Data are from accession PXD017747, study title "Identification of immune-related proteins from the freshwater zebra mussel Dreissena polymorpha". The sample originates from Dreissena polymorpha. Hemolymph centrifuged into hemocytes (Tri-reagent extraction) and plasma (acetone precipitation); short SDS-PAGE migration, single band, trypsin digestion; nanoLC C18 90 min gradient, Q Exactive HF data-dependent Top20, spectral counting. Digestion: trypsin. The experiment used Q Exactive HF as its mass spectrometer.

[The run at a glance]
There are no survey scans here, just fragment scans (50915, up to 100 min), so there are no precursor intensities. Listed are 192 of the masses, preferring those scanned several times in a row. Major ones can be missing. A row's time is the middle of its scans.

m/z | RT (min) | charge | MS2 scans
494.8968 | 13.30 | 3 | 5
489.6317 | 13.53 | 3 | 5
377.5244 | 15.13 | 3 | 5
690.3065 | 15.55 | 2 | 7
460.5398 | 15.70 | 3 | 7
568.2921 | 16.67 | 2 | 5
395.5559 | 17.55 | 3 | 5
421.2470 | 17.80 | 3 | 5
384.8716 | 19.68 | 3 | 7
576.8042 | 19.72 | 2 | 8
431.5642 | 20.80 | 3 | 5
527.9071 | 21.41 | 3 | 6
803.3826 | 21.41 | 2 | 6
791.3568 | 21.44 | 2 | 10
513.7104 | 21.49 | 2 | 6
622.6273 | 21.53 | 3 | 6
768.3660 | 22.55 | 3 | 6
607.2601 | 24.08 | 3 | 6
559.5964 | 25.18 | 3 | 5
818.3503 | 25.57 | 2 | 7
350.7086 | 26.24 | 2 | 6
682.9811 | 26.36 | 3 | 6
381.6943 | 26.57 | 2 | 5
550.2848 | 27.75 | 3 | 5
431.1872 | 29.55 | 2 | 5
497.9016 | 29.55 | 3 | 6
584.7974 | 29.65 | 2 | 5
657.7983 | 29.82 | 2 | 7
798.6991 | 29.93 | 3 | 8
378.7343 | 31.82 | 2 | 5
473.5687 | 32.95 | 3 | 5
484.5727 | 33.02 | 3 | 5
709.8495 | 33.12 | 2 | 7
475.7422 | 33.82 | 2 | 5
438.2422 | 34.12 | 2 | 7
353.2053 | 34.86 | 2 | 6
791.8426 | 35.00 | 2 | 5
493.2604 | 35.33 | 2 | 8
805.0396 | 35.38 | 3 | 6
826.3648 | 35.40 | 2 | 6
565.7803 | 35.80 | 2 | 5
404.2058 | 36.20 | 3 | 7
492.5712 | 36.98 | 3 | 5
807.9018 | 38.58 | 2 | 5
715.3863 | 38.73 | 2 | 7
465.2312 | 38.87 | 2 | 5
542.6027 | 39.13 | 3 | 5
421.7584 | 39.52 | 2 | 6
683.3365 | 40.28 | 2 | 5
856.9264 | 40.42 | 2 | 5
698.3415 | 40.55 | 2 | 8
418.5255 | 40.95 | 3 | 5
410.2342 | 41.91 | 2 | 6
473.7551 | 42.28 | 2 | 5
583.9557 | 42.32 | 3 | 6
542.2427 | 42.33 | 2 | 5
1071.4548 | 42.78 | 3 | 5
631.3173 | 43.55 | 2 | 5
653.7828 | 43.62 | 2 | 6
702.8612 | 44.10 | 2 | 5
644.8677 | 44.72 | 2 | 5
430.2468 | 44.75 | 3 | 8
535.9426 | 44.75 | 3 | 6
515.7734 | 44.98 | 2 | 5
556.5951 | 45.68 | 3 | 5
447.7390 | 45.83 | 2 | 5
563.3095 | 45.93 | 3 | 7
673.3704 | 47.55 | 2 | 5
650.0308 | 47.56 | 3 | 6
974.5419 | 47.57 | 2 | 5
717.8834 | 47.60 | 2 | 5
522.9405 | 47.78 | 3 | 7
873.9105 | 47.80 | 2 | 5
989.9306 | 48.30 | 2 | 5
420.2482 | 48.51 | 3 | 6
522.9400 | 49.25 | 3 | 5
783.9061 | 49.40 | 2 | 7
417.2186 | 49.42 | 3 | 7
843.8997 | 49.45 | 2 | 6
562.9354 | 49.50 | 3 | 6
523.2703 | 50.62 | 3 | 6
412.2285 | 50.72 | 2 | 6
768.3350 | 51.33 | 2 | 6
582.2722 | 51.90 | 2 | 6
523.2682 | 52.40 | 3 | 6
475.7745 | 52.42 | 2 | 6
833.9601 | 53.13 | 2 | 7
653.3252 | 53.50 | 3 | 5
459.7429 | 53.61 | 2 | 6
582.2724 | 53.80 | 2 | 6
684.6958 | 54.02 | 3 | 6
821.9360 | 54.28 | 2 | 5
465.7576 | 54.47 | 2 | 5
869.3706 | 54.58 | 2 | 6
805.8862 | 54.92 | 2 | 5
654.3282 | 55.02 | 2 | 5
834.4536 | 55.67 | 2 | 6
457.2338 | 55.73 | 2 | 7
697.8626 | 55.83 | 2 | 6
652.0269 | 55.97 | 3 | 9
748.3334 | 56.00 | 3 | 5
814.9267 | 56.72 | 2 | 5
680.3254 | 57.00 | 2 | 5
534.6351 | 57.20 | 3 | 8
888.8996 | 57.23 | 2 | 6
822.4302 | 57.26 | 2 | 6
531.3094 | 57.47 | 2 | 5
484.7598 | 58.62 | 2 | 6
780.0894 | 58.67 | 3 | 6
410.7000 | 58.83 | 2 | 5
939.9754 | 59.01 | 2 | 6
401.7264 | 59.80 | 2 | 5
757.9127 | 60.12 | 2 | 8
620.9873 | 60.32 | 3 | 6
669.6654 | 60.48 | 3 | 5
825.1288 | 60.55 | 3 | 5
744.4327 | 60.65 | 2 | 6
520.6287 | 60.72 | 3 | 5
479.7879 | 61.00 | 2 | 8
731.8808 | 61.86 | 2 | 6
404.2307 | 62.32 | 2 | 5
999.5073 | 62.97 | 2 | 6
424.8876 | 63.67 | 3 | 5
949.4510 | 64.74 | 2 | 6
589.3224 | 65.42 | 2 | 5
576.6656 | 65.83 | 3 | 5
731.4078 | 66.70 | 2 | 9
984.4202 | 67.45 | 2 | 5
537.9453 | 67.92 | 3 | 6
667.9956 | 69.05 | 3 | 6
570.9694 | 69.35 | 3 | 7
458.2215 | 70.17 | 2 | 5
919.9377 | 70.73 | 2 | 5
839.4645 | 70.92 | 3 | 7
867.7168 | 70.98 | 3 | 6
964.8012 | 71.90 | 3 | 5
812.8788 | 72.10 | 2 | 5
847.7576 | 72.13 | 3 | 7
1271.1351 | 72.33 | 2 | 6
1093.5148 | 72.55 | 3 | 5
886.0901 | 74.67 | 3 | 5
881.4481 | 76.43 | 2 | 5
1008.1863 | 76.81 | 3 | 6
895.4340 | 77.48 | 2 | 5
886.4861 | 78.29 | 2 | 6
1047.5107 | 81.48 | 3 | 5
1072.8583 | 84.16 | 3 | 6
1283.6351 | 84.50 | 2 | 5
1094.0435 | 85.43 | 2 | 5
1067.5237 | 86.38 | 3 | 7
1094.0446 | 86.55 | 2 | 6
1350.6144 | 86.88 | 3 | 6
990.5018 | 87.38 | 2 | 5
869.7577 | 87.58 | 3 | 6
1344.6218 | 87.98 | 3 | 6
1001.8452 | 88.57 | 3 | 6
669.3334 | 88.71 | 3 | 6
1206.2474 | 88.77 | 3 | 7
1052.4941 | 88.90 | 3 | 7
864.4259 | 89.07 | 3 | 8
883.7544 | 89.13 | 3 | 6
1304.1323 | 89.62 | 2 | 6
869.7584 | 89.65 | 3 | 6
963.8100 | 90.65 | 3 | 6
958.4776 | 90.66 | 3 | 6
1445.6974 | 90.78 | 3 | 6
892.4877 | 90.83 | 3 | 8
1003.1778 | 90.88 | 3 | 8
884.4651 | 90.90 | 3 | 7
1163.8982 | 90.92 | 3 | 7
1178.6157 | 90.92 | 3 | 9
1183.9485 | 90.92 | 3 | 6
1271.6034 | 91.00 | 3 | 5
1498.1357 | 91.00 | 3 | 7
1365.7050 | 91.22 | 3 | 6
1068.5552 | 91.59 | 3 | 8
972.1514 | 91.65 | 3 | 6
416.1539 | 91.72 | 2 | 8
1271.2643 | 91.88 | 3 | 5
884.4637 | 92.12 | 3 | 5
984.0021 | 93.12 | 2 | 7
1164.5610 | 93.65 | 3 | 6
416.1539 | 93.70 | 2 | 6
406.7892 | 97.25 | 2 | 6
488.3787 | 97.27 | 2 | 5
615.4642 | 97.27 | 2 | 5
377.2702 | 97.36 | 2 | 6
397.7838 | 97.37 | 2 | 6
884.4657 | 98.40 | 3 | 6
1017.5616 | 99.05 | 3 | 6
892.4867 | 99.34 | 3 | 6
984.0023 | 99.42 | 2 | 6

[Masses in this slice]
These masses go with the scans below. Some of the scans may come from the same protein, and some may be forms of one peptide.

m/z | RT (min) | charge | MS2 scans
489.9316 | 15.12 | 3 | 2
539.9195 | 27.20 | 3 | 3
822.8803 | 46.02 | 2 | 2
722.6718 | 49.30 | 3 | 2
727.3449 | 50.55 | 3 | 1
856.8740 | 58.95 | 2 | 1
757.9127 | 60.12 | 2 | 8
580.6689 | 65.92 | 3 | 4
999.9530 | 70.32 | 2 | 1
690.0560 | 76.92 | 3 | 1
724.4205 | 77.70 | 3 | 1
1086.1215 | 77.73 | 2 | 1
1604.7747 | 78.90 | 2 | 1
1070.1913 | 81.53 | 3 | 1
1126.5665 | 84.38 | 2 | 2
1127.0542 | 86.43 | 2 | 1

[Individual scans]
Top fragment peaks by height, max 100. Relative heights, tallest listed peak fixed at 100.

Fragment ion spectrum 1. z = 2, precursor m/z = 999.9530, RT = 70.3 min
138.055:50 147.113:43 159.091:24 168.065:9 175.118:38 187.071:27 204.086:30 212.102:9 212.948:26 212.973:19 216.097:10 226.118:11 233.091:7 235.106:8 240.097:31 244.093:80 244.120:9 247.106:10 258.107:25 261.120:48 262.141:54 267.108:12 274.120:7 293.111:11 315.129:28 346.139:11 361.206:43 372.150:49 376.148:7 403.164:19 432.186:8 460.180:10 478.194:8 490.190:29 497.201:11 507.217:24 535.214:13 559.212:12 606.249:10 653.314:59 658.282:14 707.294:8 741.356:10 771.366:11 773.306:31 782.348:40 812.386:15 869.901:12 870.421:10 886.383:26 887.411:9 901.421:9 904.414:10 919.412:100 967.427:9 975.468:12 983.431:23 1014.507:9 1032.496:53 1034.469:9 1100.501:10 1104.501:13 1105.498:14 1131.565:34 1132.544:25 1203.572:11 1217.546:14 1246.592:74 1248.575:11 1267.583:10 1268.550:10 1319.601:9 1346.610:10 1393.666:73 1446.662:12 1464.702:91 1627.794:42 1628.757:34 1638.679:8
Identified fragments:
919.412  y(7)
1464.702  y(12)
244.093  b(3)
1246.592  y(10)
1393.666  y(11)
653.314  y(5)
262.141  y(2)
1032.496  y(8)
372.150  b(4)
361.206  y(3)
147.113  y(1)
782.348  y(6)
1131.565  y(9)
240.097  int(EQ-H2O)
315.129  int(GEQ)
187.071  int(GE)
258.107  int(EQ)
507.217  a(5)
1217.546  b(11)
535.214  b(5)
559.212  int(HEYE)
267.108  int(HE)
869.901  y(14)-NH3++
293.111  int(EY)
497.201  int(YAFD)
216.097  a(3)
606.249  b(6)
1346.610  b(12)
967.427  b(9)
1638.679  b(14)
478.194  int(GEQY)
235.106  int(YA)
Possible identities: {"GGEQYAFDVIHEYEVDK": "90%"}

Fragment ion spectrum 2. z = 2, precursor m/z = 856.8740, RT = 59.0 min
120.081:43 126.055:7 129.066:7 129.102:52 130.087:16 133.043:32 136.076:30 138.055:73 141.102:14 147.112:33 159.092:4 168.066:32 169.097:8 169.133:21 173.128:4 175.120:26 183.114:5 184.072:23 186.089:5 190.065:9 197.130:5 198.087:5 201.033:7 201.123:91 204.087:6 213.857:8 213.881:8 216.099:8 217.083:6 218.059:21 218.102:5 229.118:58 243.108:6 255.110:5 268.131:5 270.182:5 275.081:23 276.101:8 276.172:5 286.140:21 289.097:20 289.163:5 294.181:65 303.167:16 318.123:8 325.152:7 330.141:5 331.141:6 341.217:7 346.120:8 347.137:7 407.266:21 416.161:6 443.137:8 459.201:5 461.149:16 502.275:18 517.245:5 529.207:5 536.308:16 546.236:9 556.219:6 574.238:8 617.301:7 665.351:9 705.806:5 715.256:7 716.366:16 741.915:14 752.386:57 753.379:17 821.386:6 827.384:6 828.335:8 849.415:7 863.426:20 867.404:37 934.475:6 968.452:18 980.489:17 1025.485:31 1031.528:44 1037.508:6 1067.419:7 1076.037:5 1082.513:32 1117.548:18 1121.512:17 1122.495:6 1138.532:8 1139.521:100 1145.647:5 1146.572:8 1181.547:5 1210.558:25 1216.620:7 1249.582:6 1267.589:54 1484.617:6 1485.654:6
Identified fragments:
1139.521  y(11)
201.123  a(2)
294.181  y(2)
229.118  b(2)
752.386  y(6)
1267.589  y(13)
129.102  y(1)-H2O
120.081  imm. F
867.404  y(7)
147.112  y(1)
1082.513  y(10)
133.043  imm. C(cam)
1025.485  y(9)
1210.558  y(12)
275.081  int(GC[Carbamidomethyl]G)
218.059  int(GC[Carbamidomethyl])
286.140  b(3)
407.266  y(3)
289.097  int(C[Carbamidomethyl]GA)
968.452  y(8)
1121.512  y(11)-H2O
130.087  y(1)-NH3
461.149  int(N[Deamidated]SEE)
536.308  y(4)
190.065  int(GC[Carbamidomethyl]-CO)
665.351  y(5)
546.236  a(6)
216.099  int(GGT)
346.120  int(GC[Carbamidomethyl]GA)
574.238  b(6)
828.335  b(10)-H2O
129.066  int(GA)
849.415  y(7)-H2O
1484.617  y(15)
243.108  int(GAGG)
331.141  int(LGC[Carbamidomethyl])
556.219  b(6)-H2O
217.083  int(TN[Deamidated])
1122.495  y(11)-NH3
1249.582  y(13)-H2O
276.172  y(2)-H2O
186.089  int(GAG)
268.131  b(3)-H2O
198.087  int(GGT-H2O)
705.806  y(14)-NH3++
Possible identities: {"DLGC[Carbamidomethyl]GAGGGTN[Deamidated]SEEIFK": "98%"}

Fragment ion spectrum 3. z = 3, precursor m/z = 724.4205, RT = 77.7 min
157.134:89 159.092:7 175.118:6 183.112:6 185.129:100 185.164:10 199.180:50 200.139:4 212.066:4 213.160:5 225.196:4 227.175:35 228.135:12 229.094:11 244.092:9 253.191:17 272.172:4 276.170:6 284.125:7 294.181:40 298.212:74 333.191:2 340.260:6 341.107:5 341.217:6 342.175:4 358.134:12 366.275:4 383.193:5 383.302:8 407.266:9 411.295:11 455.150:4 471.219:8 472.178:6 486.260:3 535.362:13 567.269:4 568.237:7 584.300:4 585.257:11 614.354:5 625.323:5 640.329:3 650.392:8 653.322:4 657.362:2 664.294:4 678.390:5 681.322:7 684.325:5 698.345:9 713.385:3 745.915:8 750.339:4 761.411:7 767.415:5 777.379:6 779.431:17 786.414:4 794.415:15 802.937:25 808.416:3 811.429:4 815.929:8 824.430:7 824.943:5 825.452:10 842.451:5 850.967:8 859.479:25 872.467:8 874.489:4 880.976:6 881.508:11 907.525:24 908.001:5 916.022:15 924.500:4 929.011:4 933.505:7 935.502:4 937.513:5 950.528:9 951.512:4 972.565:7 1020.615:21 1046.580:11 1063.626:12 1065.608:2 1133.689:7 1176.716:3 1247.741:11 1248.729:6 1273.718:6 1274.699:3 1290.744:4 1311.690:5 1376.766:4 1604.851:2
Identified fragments:
294.181  y(2)
802.937  y(13)++
859.479  y(14)++
907.525  y(7)
1020.615  y(8)
779.431  y(6)
916.022  y(15)++
794.415  y(13)-NH3++
535.362  y(4)
228.135  b(2)
358.134  int(NNE)
1247.741  y(10)
407.266  y(3)
650.392  y(5)
850.967  y(14)-NH3++
471.219  int(LNNE)
745.915  y(12)++
972.565  y(16)++
761.411  y(6)-H2O
1133.689  y(9)
340.260  int(LLL)
472.178  int(NNEN)
341.217  b(3)
276.170  y(2)-H2O
1376.766  y(11)
874.489  b(15)-NH3++
200.139  a(2)
342.175  int(LNN)
486.260  int(LKED)
1604.851  y(13)
Possible identities: {"[Carbamyl]-ALLLLNNENILKEDKIFK": "60%", "ALLLLNNENILK[Carbamyl]EDKIFK": "10%", "none of these": "30%"}
Same sequence; the site is what is uncertain.

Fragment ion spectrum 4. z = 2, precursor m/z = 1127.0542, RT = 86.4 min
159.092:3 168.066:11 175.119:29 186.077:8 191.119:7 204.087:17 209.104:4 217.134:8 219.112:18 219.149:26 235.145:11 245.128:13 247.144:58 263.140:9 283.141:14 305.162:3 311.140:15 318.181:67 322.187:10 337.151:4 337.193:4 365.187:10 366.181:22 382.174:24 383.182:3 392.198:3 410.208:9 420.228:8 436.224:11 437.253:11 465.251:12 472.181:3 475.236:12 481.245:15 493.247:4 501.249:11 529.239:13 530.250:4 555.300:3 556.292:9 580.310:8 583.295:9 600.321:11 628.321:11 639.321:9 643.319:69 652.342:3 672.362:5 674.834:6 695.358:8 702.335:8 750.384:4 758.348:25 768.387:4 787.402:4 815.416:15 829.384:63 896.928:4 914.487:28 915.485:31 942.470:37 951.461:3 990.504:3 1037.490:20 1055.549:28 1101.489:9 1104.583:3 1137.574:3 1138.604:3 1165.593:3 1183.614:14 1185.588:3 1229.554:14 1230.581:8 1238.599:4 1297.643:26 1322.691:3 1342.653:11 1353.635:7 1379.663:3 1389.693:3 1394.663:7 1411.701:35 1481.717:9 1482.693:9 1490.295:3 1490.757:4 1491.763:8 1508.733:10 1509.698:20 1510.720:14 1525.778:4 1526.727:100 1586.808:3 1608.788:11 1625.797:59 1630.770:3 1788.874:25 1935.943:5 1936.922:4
Identified fragments:
1526.727  y(13)
643.319  y(5)
318.181  b(3)
829.384  y(7)
1625.797  y(14)
247.144  b(2)
942.470  y(8)
1411.701  y(12)
175.119  y(1)
1055.549  y(9)
1297.643  y(11)
219.149  a(2)
1788.874  y(15)
758.348  y(6)
382.174  int(AFY)
366.181  int(FAF)
1509.698  y(13)-NH3
219.112  int(FA)
481.245  int(AFYV)
311.140  int(FY)
1183.614  y(10)
465.251  b(4)
437.253  a(4)
600.321  a(5)
235.145  int(YV-CO)
1608.788  y(14)-NH3
628.321  b(5)
1508.733  y(13)-H2O
322.187  y(2)
410.208  int(FYV)
263.140  int(YV)
556.292  y(4)
1394.663  y(12)-NH3
191.119  int(FA-CO)
1935.943  y(16)
472.181  int(N[Deamidated]NNQ)
1165.593  y(10)-H2O
305.162  y(2)-NH3
Possible identities: {"VFAFYVN[Deamidated]NNQLIADSSFFR": "99%"}

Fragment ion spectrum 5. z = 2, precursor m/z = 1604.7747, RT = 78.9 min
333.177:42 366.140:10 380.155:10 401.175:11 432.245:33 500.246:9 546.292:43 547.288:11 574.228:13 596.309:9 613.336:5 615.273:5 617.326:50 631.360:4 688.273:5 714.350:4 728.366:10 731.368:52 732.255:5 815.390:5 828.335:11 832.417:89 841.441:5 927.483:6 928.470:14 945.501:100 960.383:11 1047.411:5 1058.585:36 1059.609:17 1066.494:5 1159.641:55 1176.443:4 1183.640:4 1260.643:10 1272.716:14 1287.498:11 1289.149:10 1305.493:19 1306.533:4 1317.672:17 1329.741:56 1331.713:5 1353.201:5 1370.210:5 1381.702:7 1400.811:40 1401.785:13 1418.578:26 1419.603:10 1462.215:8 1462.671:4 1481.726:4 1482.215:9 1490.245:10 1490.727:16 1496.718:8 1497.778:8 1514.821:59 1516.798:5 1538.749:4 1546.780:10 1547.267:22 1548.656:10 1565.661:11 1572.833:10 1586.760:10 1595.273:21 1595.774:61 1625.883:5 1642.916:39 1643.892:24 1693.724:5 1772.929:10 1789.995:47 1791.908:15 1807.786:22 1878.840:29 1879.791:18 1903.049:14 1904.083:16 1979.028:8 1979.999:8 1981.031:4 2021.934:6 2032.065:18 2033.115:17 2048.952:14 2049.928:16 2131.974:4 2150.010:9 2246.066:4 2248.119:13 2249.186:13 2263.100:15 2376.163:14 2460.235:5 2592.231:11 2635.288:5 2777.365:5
Identified fragments:
945.501  y(9)
832.417  y(8)
1595.774  parent-NH3++
1514.821  y(15)
1329.741  y(13)
1159.641  y(11)
731.368  y(7)
617.326  y(6)
1789.995  y(17)
546.292  y(5)
333.177  y(3)
1642.916  y(16)
1058.585  y(10)
432.245  y(4)
1878.840  b(19)
1418.578  b(15)
1807.786  b(18)
1595.273  parent-H2O++
1305.493  b(14)
1317.672  y(26)++
2263.100  b(23)
2048.952  b(21)
2376.163  b(24)
928.470  y(9)-NH3
1272.716  y(12)
1903.049  y(18)
574.228  b(6)
1565.661  b(16)
401.175  int(TNAN)
828.335  b(10)-H2O
1287.498  b(14)-H2O
960.383  b(11)
1772.929  y(17)-NH3
1548.656  b(16)-NH3
1490.245  y(30)++
1546.780  y(31)++
1260.643  y(24)++
1289.149  y(25)++
2150.010  b(22)
1482.215  y(30)-NH3++ isotope
1497.778  y(15)-NH3
1381.702  y(28)++
927.483  y(9)-H2O
1047.411  b(12)
1625.883  y(16)-NH3
1066.494  b(22)-H2O++
1693.724  b(17)
688.273  b(8)
1353.201  y(27)++
815.390  y(8)-NH3
714.350  y(7)-NH3
2131.974  b(22)-H2O
1481.726  y(30)-NH3++
2246.066  b(23)-NH3
1176.443  b(13)
Possible identities: {"DLGC[Carbamidomethyl]GAGGGTNSEEIFKNAGLTILTNANVDAK with an M+1 precursor": "90%"}

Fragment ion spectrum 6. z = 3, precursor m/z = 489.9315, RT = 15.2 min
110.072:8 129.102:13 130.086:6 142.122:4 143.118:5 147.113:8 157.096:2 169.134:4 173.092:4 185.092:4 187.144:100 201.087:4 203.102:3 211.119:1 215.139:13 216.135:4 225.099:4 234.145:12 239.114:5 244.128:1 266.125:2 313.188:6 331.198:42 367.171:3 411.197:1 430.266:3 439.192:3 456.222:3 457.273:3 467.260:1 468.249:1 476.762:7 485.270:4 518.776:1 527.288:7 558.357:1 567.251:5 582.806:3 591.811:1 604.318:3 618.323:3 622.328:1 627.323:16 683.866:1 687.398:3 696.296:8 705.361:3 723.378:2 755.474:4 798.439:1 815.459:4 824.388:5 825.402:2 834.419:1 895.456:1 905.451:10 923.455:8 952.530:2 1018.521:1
Identified fragments:
187.144  a(2)
331.198  y(3)
627.323  y(11)++
215.139  b(2)
129.102  y(1)-H2O
234.145  y(2)
147.113  y(1)
110.072  imm. H
527.288  y(9)++
476.762  y(8)++
313.188  y(3)-H2O
130.086  y(1)-NH3
239.114  int(TH)
201.087  int(AE)
815.459  y(7)
173.092  int(AE-CO)
216.135  y(2)-H2O
185.092  int(PS)
485.270  int(QEKV)
430.266  y(4)
687.398  y(6)
618.323  y(11)-H2O++
439.192  int(AETH)
582.806  y(10)-H2O++
367.171  int(THQ)
952.530  y(8)
266.125  int(HQ)
157.096  y(3)-H2O++
591.811  y(10)++
683.866  y(12)++
468.249  y(8)-NH3++
798.439  y(7)-NH3
211.119  int(TH-CO)
558.357  y(5)
518.776  y(9)-NH3++
Possible identities: {"TLAETHQEKVPSK": "99%"}

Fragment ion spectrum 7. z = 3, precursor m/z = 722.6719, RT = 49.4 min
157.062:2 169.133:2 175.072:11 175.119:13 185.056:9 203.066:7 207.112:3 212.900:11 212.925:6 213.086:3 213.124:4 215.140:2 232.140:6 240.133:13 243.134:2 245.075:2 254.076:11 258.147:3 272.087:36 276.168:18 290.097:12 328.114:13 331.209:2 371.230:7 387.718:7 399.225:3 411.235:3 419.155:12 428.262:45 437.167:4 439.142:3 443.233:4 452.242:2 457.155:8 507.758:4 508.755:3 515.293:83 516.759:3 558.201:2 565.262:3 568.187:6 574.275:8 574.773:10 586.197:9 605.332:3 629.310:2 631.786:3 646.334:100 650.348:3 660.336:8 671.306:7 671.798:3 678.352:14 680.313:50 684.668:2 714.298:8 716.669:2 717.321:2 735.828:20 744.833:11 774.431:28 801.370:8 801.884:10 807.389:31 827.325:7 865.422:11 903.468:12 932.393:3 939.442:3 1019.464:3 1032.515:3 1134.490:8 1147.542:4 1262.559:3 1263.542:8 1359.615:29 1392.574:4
Identified fragments:
646.334  y(6)
515.293  y(5)
680.313  y(12)++
428.262  y(4)
272.087  b(3)-H2O
807.389  b(7)
1359.615  y(12)
774.431  y(7)
735.828  y(13)-H2O++
276.168  int(FK)
678.352  b(6)
175.119  y(1)
328.114  int(PDD)
903.468  y(8)
290.097  b(3)
419.155  b(4)-H2O
175.072  a(2)
865.422  y(15)++
744.833  y(13)++
574.773  y(10)++ isotope
185.056  b(2)-H2O
586.197  int(PDDEE)
574.275  y(10)++
801.370  y(14)++
660.336  b(6)-H2O
1263.542  b(11)
457.155  int(EPDD)
714.298  int(PDDEEK)
1134.490  b(10)
203.066  b(2)
671.306  y(12)-H2O++
387.718  y(7)++
371.230  int(KLE)
232.140  y(2)
437.167  b(4)
443.233  y(8)-H2O++
1392.574  b(12)
1147.542  y(10)
507.758  y(9)-H2O++
1032.515  y(9)
516.759  y(9)++
565.262  b(5)
1019.464  b(9)
671.798  y(12)-NH3++
1262.559  y(11)
213.086  int(PD)
411.235  y(4)-NH3
631.786  y(11)++
650.348  a(6)
258.147  y(5)++
243.134  int(LE)
629.310  y(6)-NH3
452.242  y(8)++
716.669  parent-H2O+++
331.209  y(3)
245.075  int(DE)
215.140  int(LE-CO)
Possible identities: {"DSSFKLEPDDEEKMSPVGR": "99%"}

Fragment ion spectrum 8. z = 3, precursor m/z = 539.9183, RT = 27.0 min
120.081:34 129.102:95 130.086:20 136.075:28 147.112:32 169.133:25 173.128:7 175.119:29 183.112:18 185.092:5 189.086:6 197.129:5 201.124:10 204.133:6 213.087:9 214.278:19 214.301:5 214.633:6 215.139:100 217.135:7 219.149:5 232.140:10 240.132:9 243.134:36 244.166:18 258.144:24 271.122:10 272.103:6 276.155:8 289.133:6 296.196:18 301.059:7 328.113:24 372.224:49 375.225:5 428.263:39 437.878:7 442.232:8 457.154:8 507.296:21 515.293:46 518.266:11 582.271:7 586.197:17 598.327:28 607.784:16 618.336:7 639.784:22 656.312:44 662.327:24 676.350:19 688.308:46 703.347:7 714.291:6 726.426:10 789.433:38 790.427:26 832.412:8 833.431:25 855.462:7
Against scan 7, the neutral mass is about 548.26 Da lighter. The peaks in common include that scan's y(1), y(2), y(4) and y(5).
Identified fragments:
215.139  a(2)
515.293  y(5)
688.308  y(12)++
656.312  y(12)-CH4SO++
428.263  y(4)
243.134  b(2)
175.119  y(1)
598.327  y(6)-CH4SO
790.427  y(7)
328.113  int(PDD)
662.327  y(6)
639.784  y(11)++
586.197  int(PDDEE)
607.784  y(11)-CH4SO++
232.140  y(2)
726.426  y(7)-CH4SO
457.154  int(EPDD)
855.462  y(8)-CH4SO
582.271  y(10)++
714.291  int(PDDEEK)
214.633  y(4)++
Possible identities: {"LEPDDEEKM[Oxidation]SPVGR": "99%"}

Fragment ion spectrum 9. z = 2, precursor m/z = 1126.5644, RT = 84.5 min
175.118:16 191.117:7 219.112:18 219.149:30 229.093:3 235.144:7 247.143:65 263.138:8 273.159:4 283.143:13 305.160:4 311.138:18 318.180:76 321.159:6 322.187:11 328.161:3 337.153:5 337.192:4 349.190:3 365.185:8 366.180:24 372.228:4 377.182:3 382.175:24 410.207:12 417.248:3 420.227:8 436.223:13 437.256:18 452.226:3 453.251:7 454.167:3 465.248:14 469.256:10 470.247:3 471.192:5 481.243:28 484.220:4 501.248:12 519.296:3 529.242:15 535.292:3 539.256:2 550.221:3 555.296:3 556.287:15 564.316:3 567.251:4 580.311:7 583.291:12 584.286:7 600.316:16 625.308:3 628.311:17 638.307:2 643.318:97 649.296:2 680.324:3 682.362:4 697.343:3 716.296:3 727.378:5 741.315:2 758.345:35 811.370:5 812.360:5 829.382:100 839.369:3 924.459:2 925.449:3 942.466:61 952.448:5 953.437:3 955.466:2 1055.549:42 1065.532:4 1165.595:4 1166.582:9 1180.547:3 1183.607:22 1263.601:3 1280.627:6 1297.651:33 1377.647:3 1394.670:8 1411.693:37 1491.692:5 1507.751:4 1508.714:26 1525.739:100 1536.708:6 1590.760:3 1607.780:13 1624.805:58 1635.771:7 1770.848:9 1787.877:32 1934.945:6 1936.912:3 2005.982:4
Compared with scan 4, the neutral mass is about 0.98 Da lighter. Shared peaks include scan 4's y(5), y(6), y(7), y(8), y(9), y(10), y(11) and y(12). Shifted by that mass: that scan's y(13) to 1525.739, y(14) to 1624.805, y(15) to 1787.877, y(16) to 1934.945.
Identified fragments:
1525.739  y(13)
829.382  y(7)
643.318  y(5)
318.180  b(3)
247.143  b(2)
942.466  y(8)
1624.805  y(14)
1055.549  y(9)
1411.693  y(12)
758.345  y(6)
1297.651  y(11)
1787.877  y(15)
219.149  a(2)
481.243  int(AFYV)
1508.714  y(13)-NH3
366.180  int(FAF)
382.175  int(AFY)
1183.607  y(10)
437.256  a(4)
219.112  int(FA)
311.138  int(FY)
628.311  b(5)
175.118  y(1)
600.316  a(5)
529.242  int(FAFY)
556.287  y(4)
465.248  b(4)
1607.780  y(14)-NH3
283.143  int(FY-CO)
410.207  int(FYV)
322.187  y(2)
469.256  y(3)
1166.582  y(10)-NH3
1770.848  y(15)-NH3
1394.670  y(12)-NH3
263.138  int(YV)
235.144  int(YV-CO)
191.117  int(FA-CO)
1280.627  y(11)-NH3
1934.945  y(16)
812.360  y(7)-NH3
727.378  b(6)
471.192  int(NNNQ)
811.370  y(7)-H2O
305.160  y(2)-NH3
2005.982  y(17)
1165.595  y(10)-H2O
229.093  int(NN)
1180.547  b(10)-NH3
625.308  y(5)-H2O
377.182  int(YVN)
452.226  y(3)-NH3
697.343  y(12)-H2O++
328.161  int(VNN)
955.466  b(8)
924.459  y(8)-H2O
741.315  y(6)-NH3
539.256  y(4)-NH3
Possible identities: {"VFAFYVNNNQLIADSSFFR": "99%"}

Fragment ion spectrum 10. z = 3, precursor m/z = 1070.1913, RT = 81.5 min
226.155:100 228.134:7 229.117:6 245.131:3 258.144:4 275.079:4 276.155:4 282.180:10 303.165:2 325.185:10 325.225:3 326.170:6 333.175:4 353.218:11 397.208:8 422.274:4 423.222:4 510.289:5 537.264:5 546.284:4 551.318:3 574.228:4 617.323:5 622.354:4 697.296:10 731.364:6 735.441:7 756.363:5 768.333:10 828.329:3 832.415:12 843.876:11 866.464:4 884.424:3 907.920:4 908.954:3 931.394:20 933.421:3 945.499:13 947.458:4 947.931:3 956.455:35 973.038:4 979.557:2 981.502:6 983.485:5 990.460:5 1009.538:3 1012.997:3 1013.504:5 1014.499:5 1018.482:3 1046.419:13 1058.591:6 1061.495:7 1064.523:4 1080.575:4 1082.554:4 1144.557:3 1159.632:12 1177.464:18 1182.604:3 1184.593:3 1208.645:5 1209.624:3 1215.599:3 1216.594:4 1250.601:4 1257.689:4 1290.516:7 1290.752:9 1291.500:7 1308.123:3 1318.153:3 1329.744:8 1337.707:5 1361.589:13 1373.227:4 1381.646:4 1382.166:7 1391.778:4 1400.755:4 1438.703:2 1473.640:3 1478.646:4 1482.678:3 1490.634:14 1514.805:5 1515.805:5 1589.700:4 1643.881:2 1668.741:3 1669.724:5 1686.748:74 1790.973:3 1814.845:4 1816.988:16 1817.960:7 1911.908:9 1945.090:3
Identified fragments:
931.394  b(19)-H2O++
945.499  y(9)
1159.632  y(11)
832.415  y(8)
1329.744  y(13)
1382.166  y(28)++
1058.591  y(10)
731.364  y(7)
229.117  b(2)
1515.805  y(15)
617.323  y(6)
574.228  b(6)
333.175  y(3)
1064.523  parent-NH3+++
546.284  y(5)
1400.755  y(14)
258.144  a(3)
1318.153  y(26)++
828.329  b(10)-H2O
1790.973  y(17)
1438.703  b(29)++
1643.881  y(16)
Possible identities: {"DLGC[Carbamidomethyl]GAGGGTNSEEIFKN[Deamidated]AGLTILTNANVDAK": "75%", "DLGC[Carbamidomethyl]GAGGGTNSEEIFKNAGLTILTNANVDAK with an M+1 precursor": "20%"}
A deamidated peptide is hard to tell from a heavier isotope of the unmodified one.

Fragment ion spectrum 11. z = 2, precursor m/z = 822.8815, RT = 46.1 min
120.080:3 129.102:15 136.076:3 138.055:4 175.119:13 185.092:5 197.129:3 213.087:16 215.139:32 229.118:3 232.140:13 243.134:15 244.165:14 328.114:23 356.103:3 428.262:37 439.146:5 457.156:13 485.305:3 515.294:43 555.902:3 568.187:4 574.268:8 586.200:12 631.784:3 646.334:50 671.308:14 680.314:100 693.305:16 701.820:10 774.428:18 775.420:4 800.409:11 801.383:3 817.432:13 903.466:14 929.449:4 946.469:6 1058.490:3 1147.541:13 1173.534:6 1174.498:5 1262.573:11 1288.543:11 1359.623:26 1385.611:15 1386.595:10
Identified fragments: none made
Possible identities: no peptide assigned

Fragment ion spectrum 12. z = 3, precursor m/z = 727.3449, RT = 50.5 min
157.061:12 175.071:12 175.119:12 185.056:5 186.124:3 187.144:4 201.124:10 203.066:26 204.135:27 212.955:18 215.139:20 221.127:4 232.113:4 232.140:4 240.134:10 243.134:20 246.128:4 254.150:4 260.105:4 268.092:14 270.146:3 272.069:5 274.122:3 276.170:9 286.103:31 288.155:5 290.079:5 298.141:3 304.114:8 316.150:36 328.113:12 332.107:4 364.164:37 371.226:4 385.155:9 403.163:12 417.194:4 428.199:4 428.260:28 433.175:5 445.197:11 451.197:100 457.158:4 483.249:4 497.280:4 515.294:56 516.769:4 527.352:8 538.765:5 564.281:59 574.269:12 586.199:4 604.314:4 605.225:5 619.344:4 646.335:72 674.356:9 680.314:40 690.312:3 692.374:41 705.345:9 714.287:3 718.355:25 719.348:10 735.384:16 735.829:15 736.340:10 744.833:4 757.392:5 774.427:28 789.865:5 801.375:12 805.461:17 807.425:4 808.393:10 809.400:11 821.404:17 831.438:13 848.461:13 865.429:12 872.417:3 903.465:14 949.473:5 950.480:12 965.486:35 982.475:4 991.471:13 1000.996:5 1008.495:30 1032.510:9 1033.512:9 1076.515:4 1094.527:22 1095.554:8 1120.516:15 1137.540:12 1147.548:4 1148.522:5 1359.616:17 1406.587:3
Identified fragments: none made
Possible identities: none found

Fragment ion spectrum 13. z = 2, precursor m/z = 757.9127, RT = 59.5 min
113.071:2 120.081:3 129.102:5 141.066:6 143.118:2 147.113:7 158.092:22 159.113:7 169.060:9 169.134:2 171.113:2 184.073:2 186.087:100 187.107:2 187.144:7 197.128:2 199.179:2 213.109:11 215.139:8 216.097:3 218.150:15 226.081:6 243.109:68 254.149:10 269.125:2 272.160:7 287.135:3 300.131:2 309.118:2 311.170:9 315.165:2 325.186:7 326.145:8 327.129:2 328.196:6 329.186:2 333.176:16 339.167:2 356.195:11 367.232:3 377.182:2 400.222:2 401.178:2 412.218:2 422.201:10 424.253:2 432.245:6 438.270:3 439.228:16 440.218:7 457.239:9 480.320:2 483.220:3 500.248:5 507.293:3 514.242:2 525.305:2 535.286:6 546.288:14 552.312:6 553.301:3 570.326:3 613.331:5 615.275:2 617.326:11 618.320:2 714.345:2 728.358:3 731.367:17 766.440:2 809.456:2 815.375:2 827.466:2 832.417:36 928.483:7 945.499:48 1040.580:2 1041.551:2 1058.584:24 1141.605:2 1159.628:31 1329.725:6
Identified fragments:
186.087  b(2)
243.109  b(3)
945.499  y(9)
832.417  y(8)
1159.628  y(11)
1058.584  y(10)
158.092  a(2)
731.367  y(7)
439.228  b(5)-H2O
333.176  y(3)
218.150  y(2)
546.288  y(5)
356.195  b(4)
617.326  y(6)
254.149  int(GLT-H2O)
169.060  b(2)-NH3
457.239  b(5)
215.139  int(LT)
272.160  int(GLT)
147.113  y(1)
187.144  int(LT-CO)
928.483  y(9)-NH3
440.218  b(5)-NH3
432.245  y(4)
226.081  b(3)-NH3
552.312  b(6)-H2O
1329.725  y(13)
328.196  a(4)
129.102  y(1)-H2O
553.301  b(6)-NH3
216.097  int(TN)
287.135  int(TNA)
570.326  b(6)
197.128  int(LT-H2O)
401.178  int(TNAN)
143.118  int(GL-CO)
171.113  int(GL)
714.345  y(7)-NH3
300.131  int(NAN)
766.440  b(8)-H2O
339.167  b(4)-NH3
269.125  int(TNA-H2O)
315.165  y(3)-H2O
1041.551  y(10)-NH3
1040.580  y(10)-H2O
Possible identities: {"NAGLTILTNANVDAK": "99%"}

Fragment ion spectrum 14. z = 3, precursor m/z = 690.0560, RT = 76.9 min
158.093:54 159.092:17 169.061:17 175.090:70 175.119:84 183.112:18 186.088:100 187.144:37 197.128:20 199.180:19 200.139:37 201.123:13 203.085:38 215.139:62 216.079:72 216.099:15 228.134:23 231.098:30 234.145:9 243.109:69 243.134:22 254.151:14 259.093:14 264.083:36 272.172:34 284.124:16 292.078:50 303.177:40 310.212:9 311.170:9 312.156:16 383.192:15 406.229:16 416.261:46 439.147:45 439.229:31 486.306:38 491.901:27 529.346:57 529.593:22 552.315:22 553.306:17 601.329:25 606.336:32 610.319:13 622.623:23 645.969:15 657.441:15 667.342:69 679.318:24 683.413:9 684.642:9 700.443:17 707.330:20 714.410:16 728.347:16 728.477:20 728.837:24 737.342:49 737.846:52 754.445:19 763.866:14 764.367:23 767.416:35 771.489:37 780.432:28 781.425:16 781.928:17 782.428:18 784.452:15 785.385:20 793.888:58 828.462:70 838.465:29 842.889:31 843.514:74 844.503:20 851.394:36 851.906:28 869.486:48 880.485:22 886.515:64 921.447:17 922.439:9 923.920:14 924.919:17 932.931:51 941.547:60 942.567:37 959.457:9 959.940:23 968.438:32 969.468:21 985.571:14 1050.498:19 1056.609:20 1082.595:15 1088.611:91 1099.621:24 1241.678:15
Compared with scan 13, this peptide measures about 553.34 Da heavier. Recurring here: scan 13's b(2) and b(3). Moved by the same mass: scan 13's y(1) to 700.443 (y(5) here), y(2) to 771.489 (y(6) here), y(3) to 886.515 (y(7) here), y(4) to 985.571 (y(8) here), y(5) to 1099.621 (y(9) here).
Identified fragments:
186.088  b(2)
175.119  y(1)
243.109  b(3)
886.515  y(7)
529.346  y(4)
158.093  a(2)
869.486  y(7)-NH3
416.261  y(3)
303.177  y(2)
771.489  y(6)
767.416  b(8)-NH3
439.229  b(5)-H2O
1099.621  y(9)
880.485  b(9)-H2O
552.315  b(6)-H2O
754.445  y(6)-NH3
700.443  y(5)
169.061  b(2)-NH3
553.306  b(6)-NH3
1082.595  y(9)-NH3
784.452  b(8)
985.571  y(8)
683.413  b(7)
Possible identities: {"NAGLTILTNANVDAK[Carbamyl]LIQR": "90%"}

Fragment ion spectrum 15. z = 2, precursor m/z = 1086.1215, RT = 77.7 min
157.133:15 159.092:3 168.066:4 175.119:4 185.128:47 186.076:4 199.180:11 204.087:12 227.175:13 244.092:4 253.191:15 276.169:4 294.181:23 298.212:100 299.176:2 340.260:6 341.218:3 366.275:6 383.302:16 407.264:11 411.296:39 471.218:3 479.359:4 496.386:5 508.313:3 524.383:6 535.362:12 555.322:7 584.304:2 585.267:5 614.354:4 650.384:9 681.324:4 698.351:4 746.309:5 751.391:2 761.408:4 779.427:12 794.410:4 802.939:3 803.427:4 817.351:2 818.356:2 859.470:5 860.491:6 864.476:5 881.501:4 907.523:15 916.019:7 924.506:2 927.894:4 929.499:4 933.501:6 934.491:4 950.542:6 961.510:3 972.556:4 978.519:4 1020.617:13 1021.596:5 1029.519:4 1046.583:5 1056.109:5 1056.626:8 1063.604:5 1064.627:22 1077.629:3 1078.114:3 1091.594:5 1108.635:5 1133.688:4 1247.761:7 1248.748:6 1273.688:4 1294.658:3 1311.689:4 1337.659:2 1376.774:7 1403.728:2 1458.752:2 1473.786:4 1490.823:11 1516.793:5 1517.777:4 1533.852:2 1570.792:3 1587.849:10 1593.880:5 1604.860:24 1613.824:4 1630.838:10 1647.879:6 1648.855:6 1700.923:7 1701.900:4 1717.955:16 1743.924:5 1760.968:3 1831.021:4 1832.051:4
Identified fragments: none made
Possible identities: unknown

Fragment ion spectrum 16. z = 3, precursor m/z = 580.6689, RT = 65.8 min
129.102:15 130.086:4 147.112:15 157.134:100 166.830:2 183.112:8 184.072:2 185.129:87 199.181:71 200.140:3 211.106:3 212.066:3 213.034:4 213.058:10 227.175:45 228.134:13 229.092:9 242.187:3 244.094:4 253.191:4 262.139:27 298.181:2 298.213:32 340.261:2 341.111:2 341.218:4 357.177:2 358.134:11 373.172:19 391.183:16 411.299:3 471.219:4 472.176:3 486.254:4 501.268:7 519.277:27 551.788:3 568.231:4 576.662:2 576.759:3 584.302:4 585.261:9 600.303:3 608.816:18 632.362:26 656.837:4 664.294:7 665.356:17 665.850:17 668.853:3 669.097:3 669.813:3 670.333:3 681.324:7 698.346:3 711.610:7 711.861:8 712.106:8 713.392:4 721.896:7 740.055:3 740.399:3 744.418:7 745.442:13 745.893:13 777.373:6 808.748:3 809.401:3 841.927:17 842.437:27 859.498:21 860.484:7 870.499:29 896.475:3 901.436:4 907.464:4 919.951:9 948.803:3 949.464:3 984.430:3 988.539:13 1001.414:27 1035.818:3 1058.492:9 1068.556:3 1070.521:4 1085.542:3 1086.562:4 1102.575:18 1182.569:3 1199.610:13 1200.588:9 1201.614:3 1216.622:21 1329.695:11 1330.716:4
Identified fragments:
157.134  a(2)
185.129  b(2)
199.181  int(LL-CO)
227.175  int(LL)
298.213  b(3)
870.499  parent++
519.277  y(4)
262.139  y(2)
632.362  y(5)
1216.622  y(10)
859.498  y(7)
373.172  y(3)-H2O
608.816  y(10)++
1102.575  y(9)
665.356  y(11)++
391.183  y(3)
129.102  y(1)-H2O
147.112  y(1)
228.134  int(LN)
988.539  y(8)
1199.610  y(10)-NH3
745.442  y(6)
1329.695  y(11)
358.134  int(NNE)
229.092  int(NN)
721.896  y(12)++
501.268  y(4)-H2O
130.086  y(1)-NH3
244.094  int(NE)
656.837  y(11)-NH3++
341.218  int(LLN)
713.392  y(12)-NH3++
471.219  int(LNNE)
486.254  y(8)-NH3++
600.303  y(10)-NH3++
200.140  int(LN-CO)
1085.542  y(9)-NH3
242.187  int(LK)
411.299  b(4)
551.788  y(9)++
472.176  int(NNEN)
340.261  int(LLL)
357.177  int(ENI)
Possible identities: {"ALLLLNNENILKEDK": "99%"}

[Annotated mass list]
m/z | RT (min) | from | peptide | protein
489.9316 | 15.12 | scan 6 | TLAETHQEKVPSK | Uncharacterized protein (A0A9D4I8P9)
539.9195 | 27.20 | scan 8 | LEPDDEEKM[Oxidation]SPVGR | Uncharacterized protein (A0A9D4I8P9)
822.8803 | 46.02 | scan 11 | no label | -
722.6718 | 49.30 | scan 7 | DSSFKLEPDDEEKMSPVGR | Uncharacterized protein (A0A9D4I8P9)
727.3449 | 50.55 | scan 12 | no label | -
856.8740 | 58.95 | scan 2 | DLGC[Carbamidomethyl]GAGGGTN[Deamidated]SEEIFK | Uncharacterized protein (A0A9D4I8P9)
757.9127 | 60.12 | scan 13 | NAGLTILTNANVDAK | Uncharacterized protein (A0A9D4I8P9)
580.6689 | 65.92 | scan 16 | ALLLLNNENILKEDK | Uncharacterized protein (A0A9D4I8P9)
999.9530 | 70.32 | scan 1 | GGEQYAFDVIHEYEVDK | Uncharacterized protein (A0A9D4I8P9)
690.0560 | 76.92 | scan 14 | NAGLTILTNANVDAK[Carbamyl]LIQR | Uncharacterized protein (A0A9D4I8P9)
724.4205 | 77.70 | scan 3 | [Carbamyl]-ALLLLNNENILKEDKIFK (uncertain) | Uncharacterized protein (A0A9D4I8P9), if the peptide is right
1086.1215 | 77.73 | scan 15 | no label | -
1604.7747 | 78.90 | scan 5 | DLGC[Carbamidomethyl]GAGGGTNSEEIFKNAGLTILTNANVDAK with an M+1 precursor | Uncharacterized protein (A0A9D4I8P9)
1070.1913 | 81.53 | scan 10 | DLGC[Carbamidomethyl]GAGGGTNSEEIFKN[Deamidated]AGLTILTNANVDAK (uncertain) | Uncharacterized protein (A0A9D4I8P9)
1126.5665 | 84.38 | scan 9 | VFAFYVNNNQLIADSSFFR | Uncharacterized protein (A0A9D4I8P9)
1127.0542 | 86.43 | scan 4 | VFAFYVN[Deamidated]NNQLIADSSFFR | Uncharacterized protein (A0A9D4I8P9)

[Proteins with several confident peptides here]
- Scans 1, 2, 4, 5, 6, 7, 8, 9, 10, 13, 14 and 16: 10 peptides of Uncharacterized protein (DPMN_187041, A0A9D4I8P9). These scans cover residues 499-536, 580-594, 603-638, 670-686 and 709-721 of its 896 residues. Scan 3 may belong here too.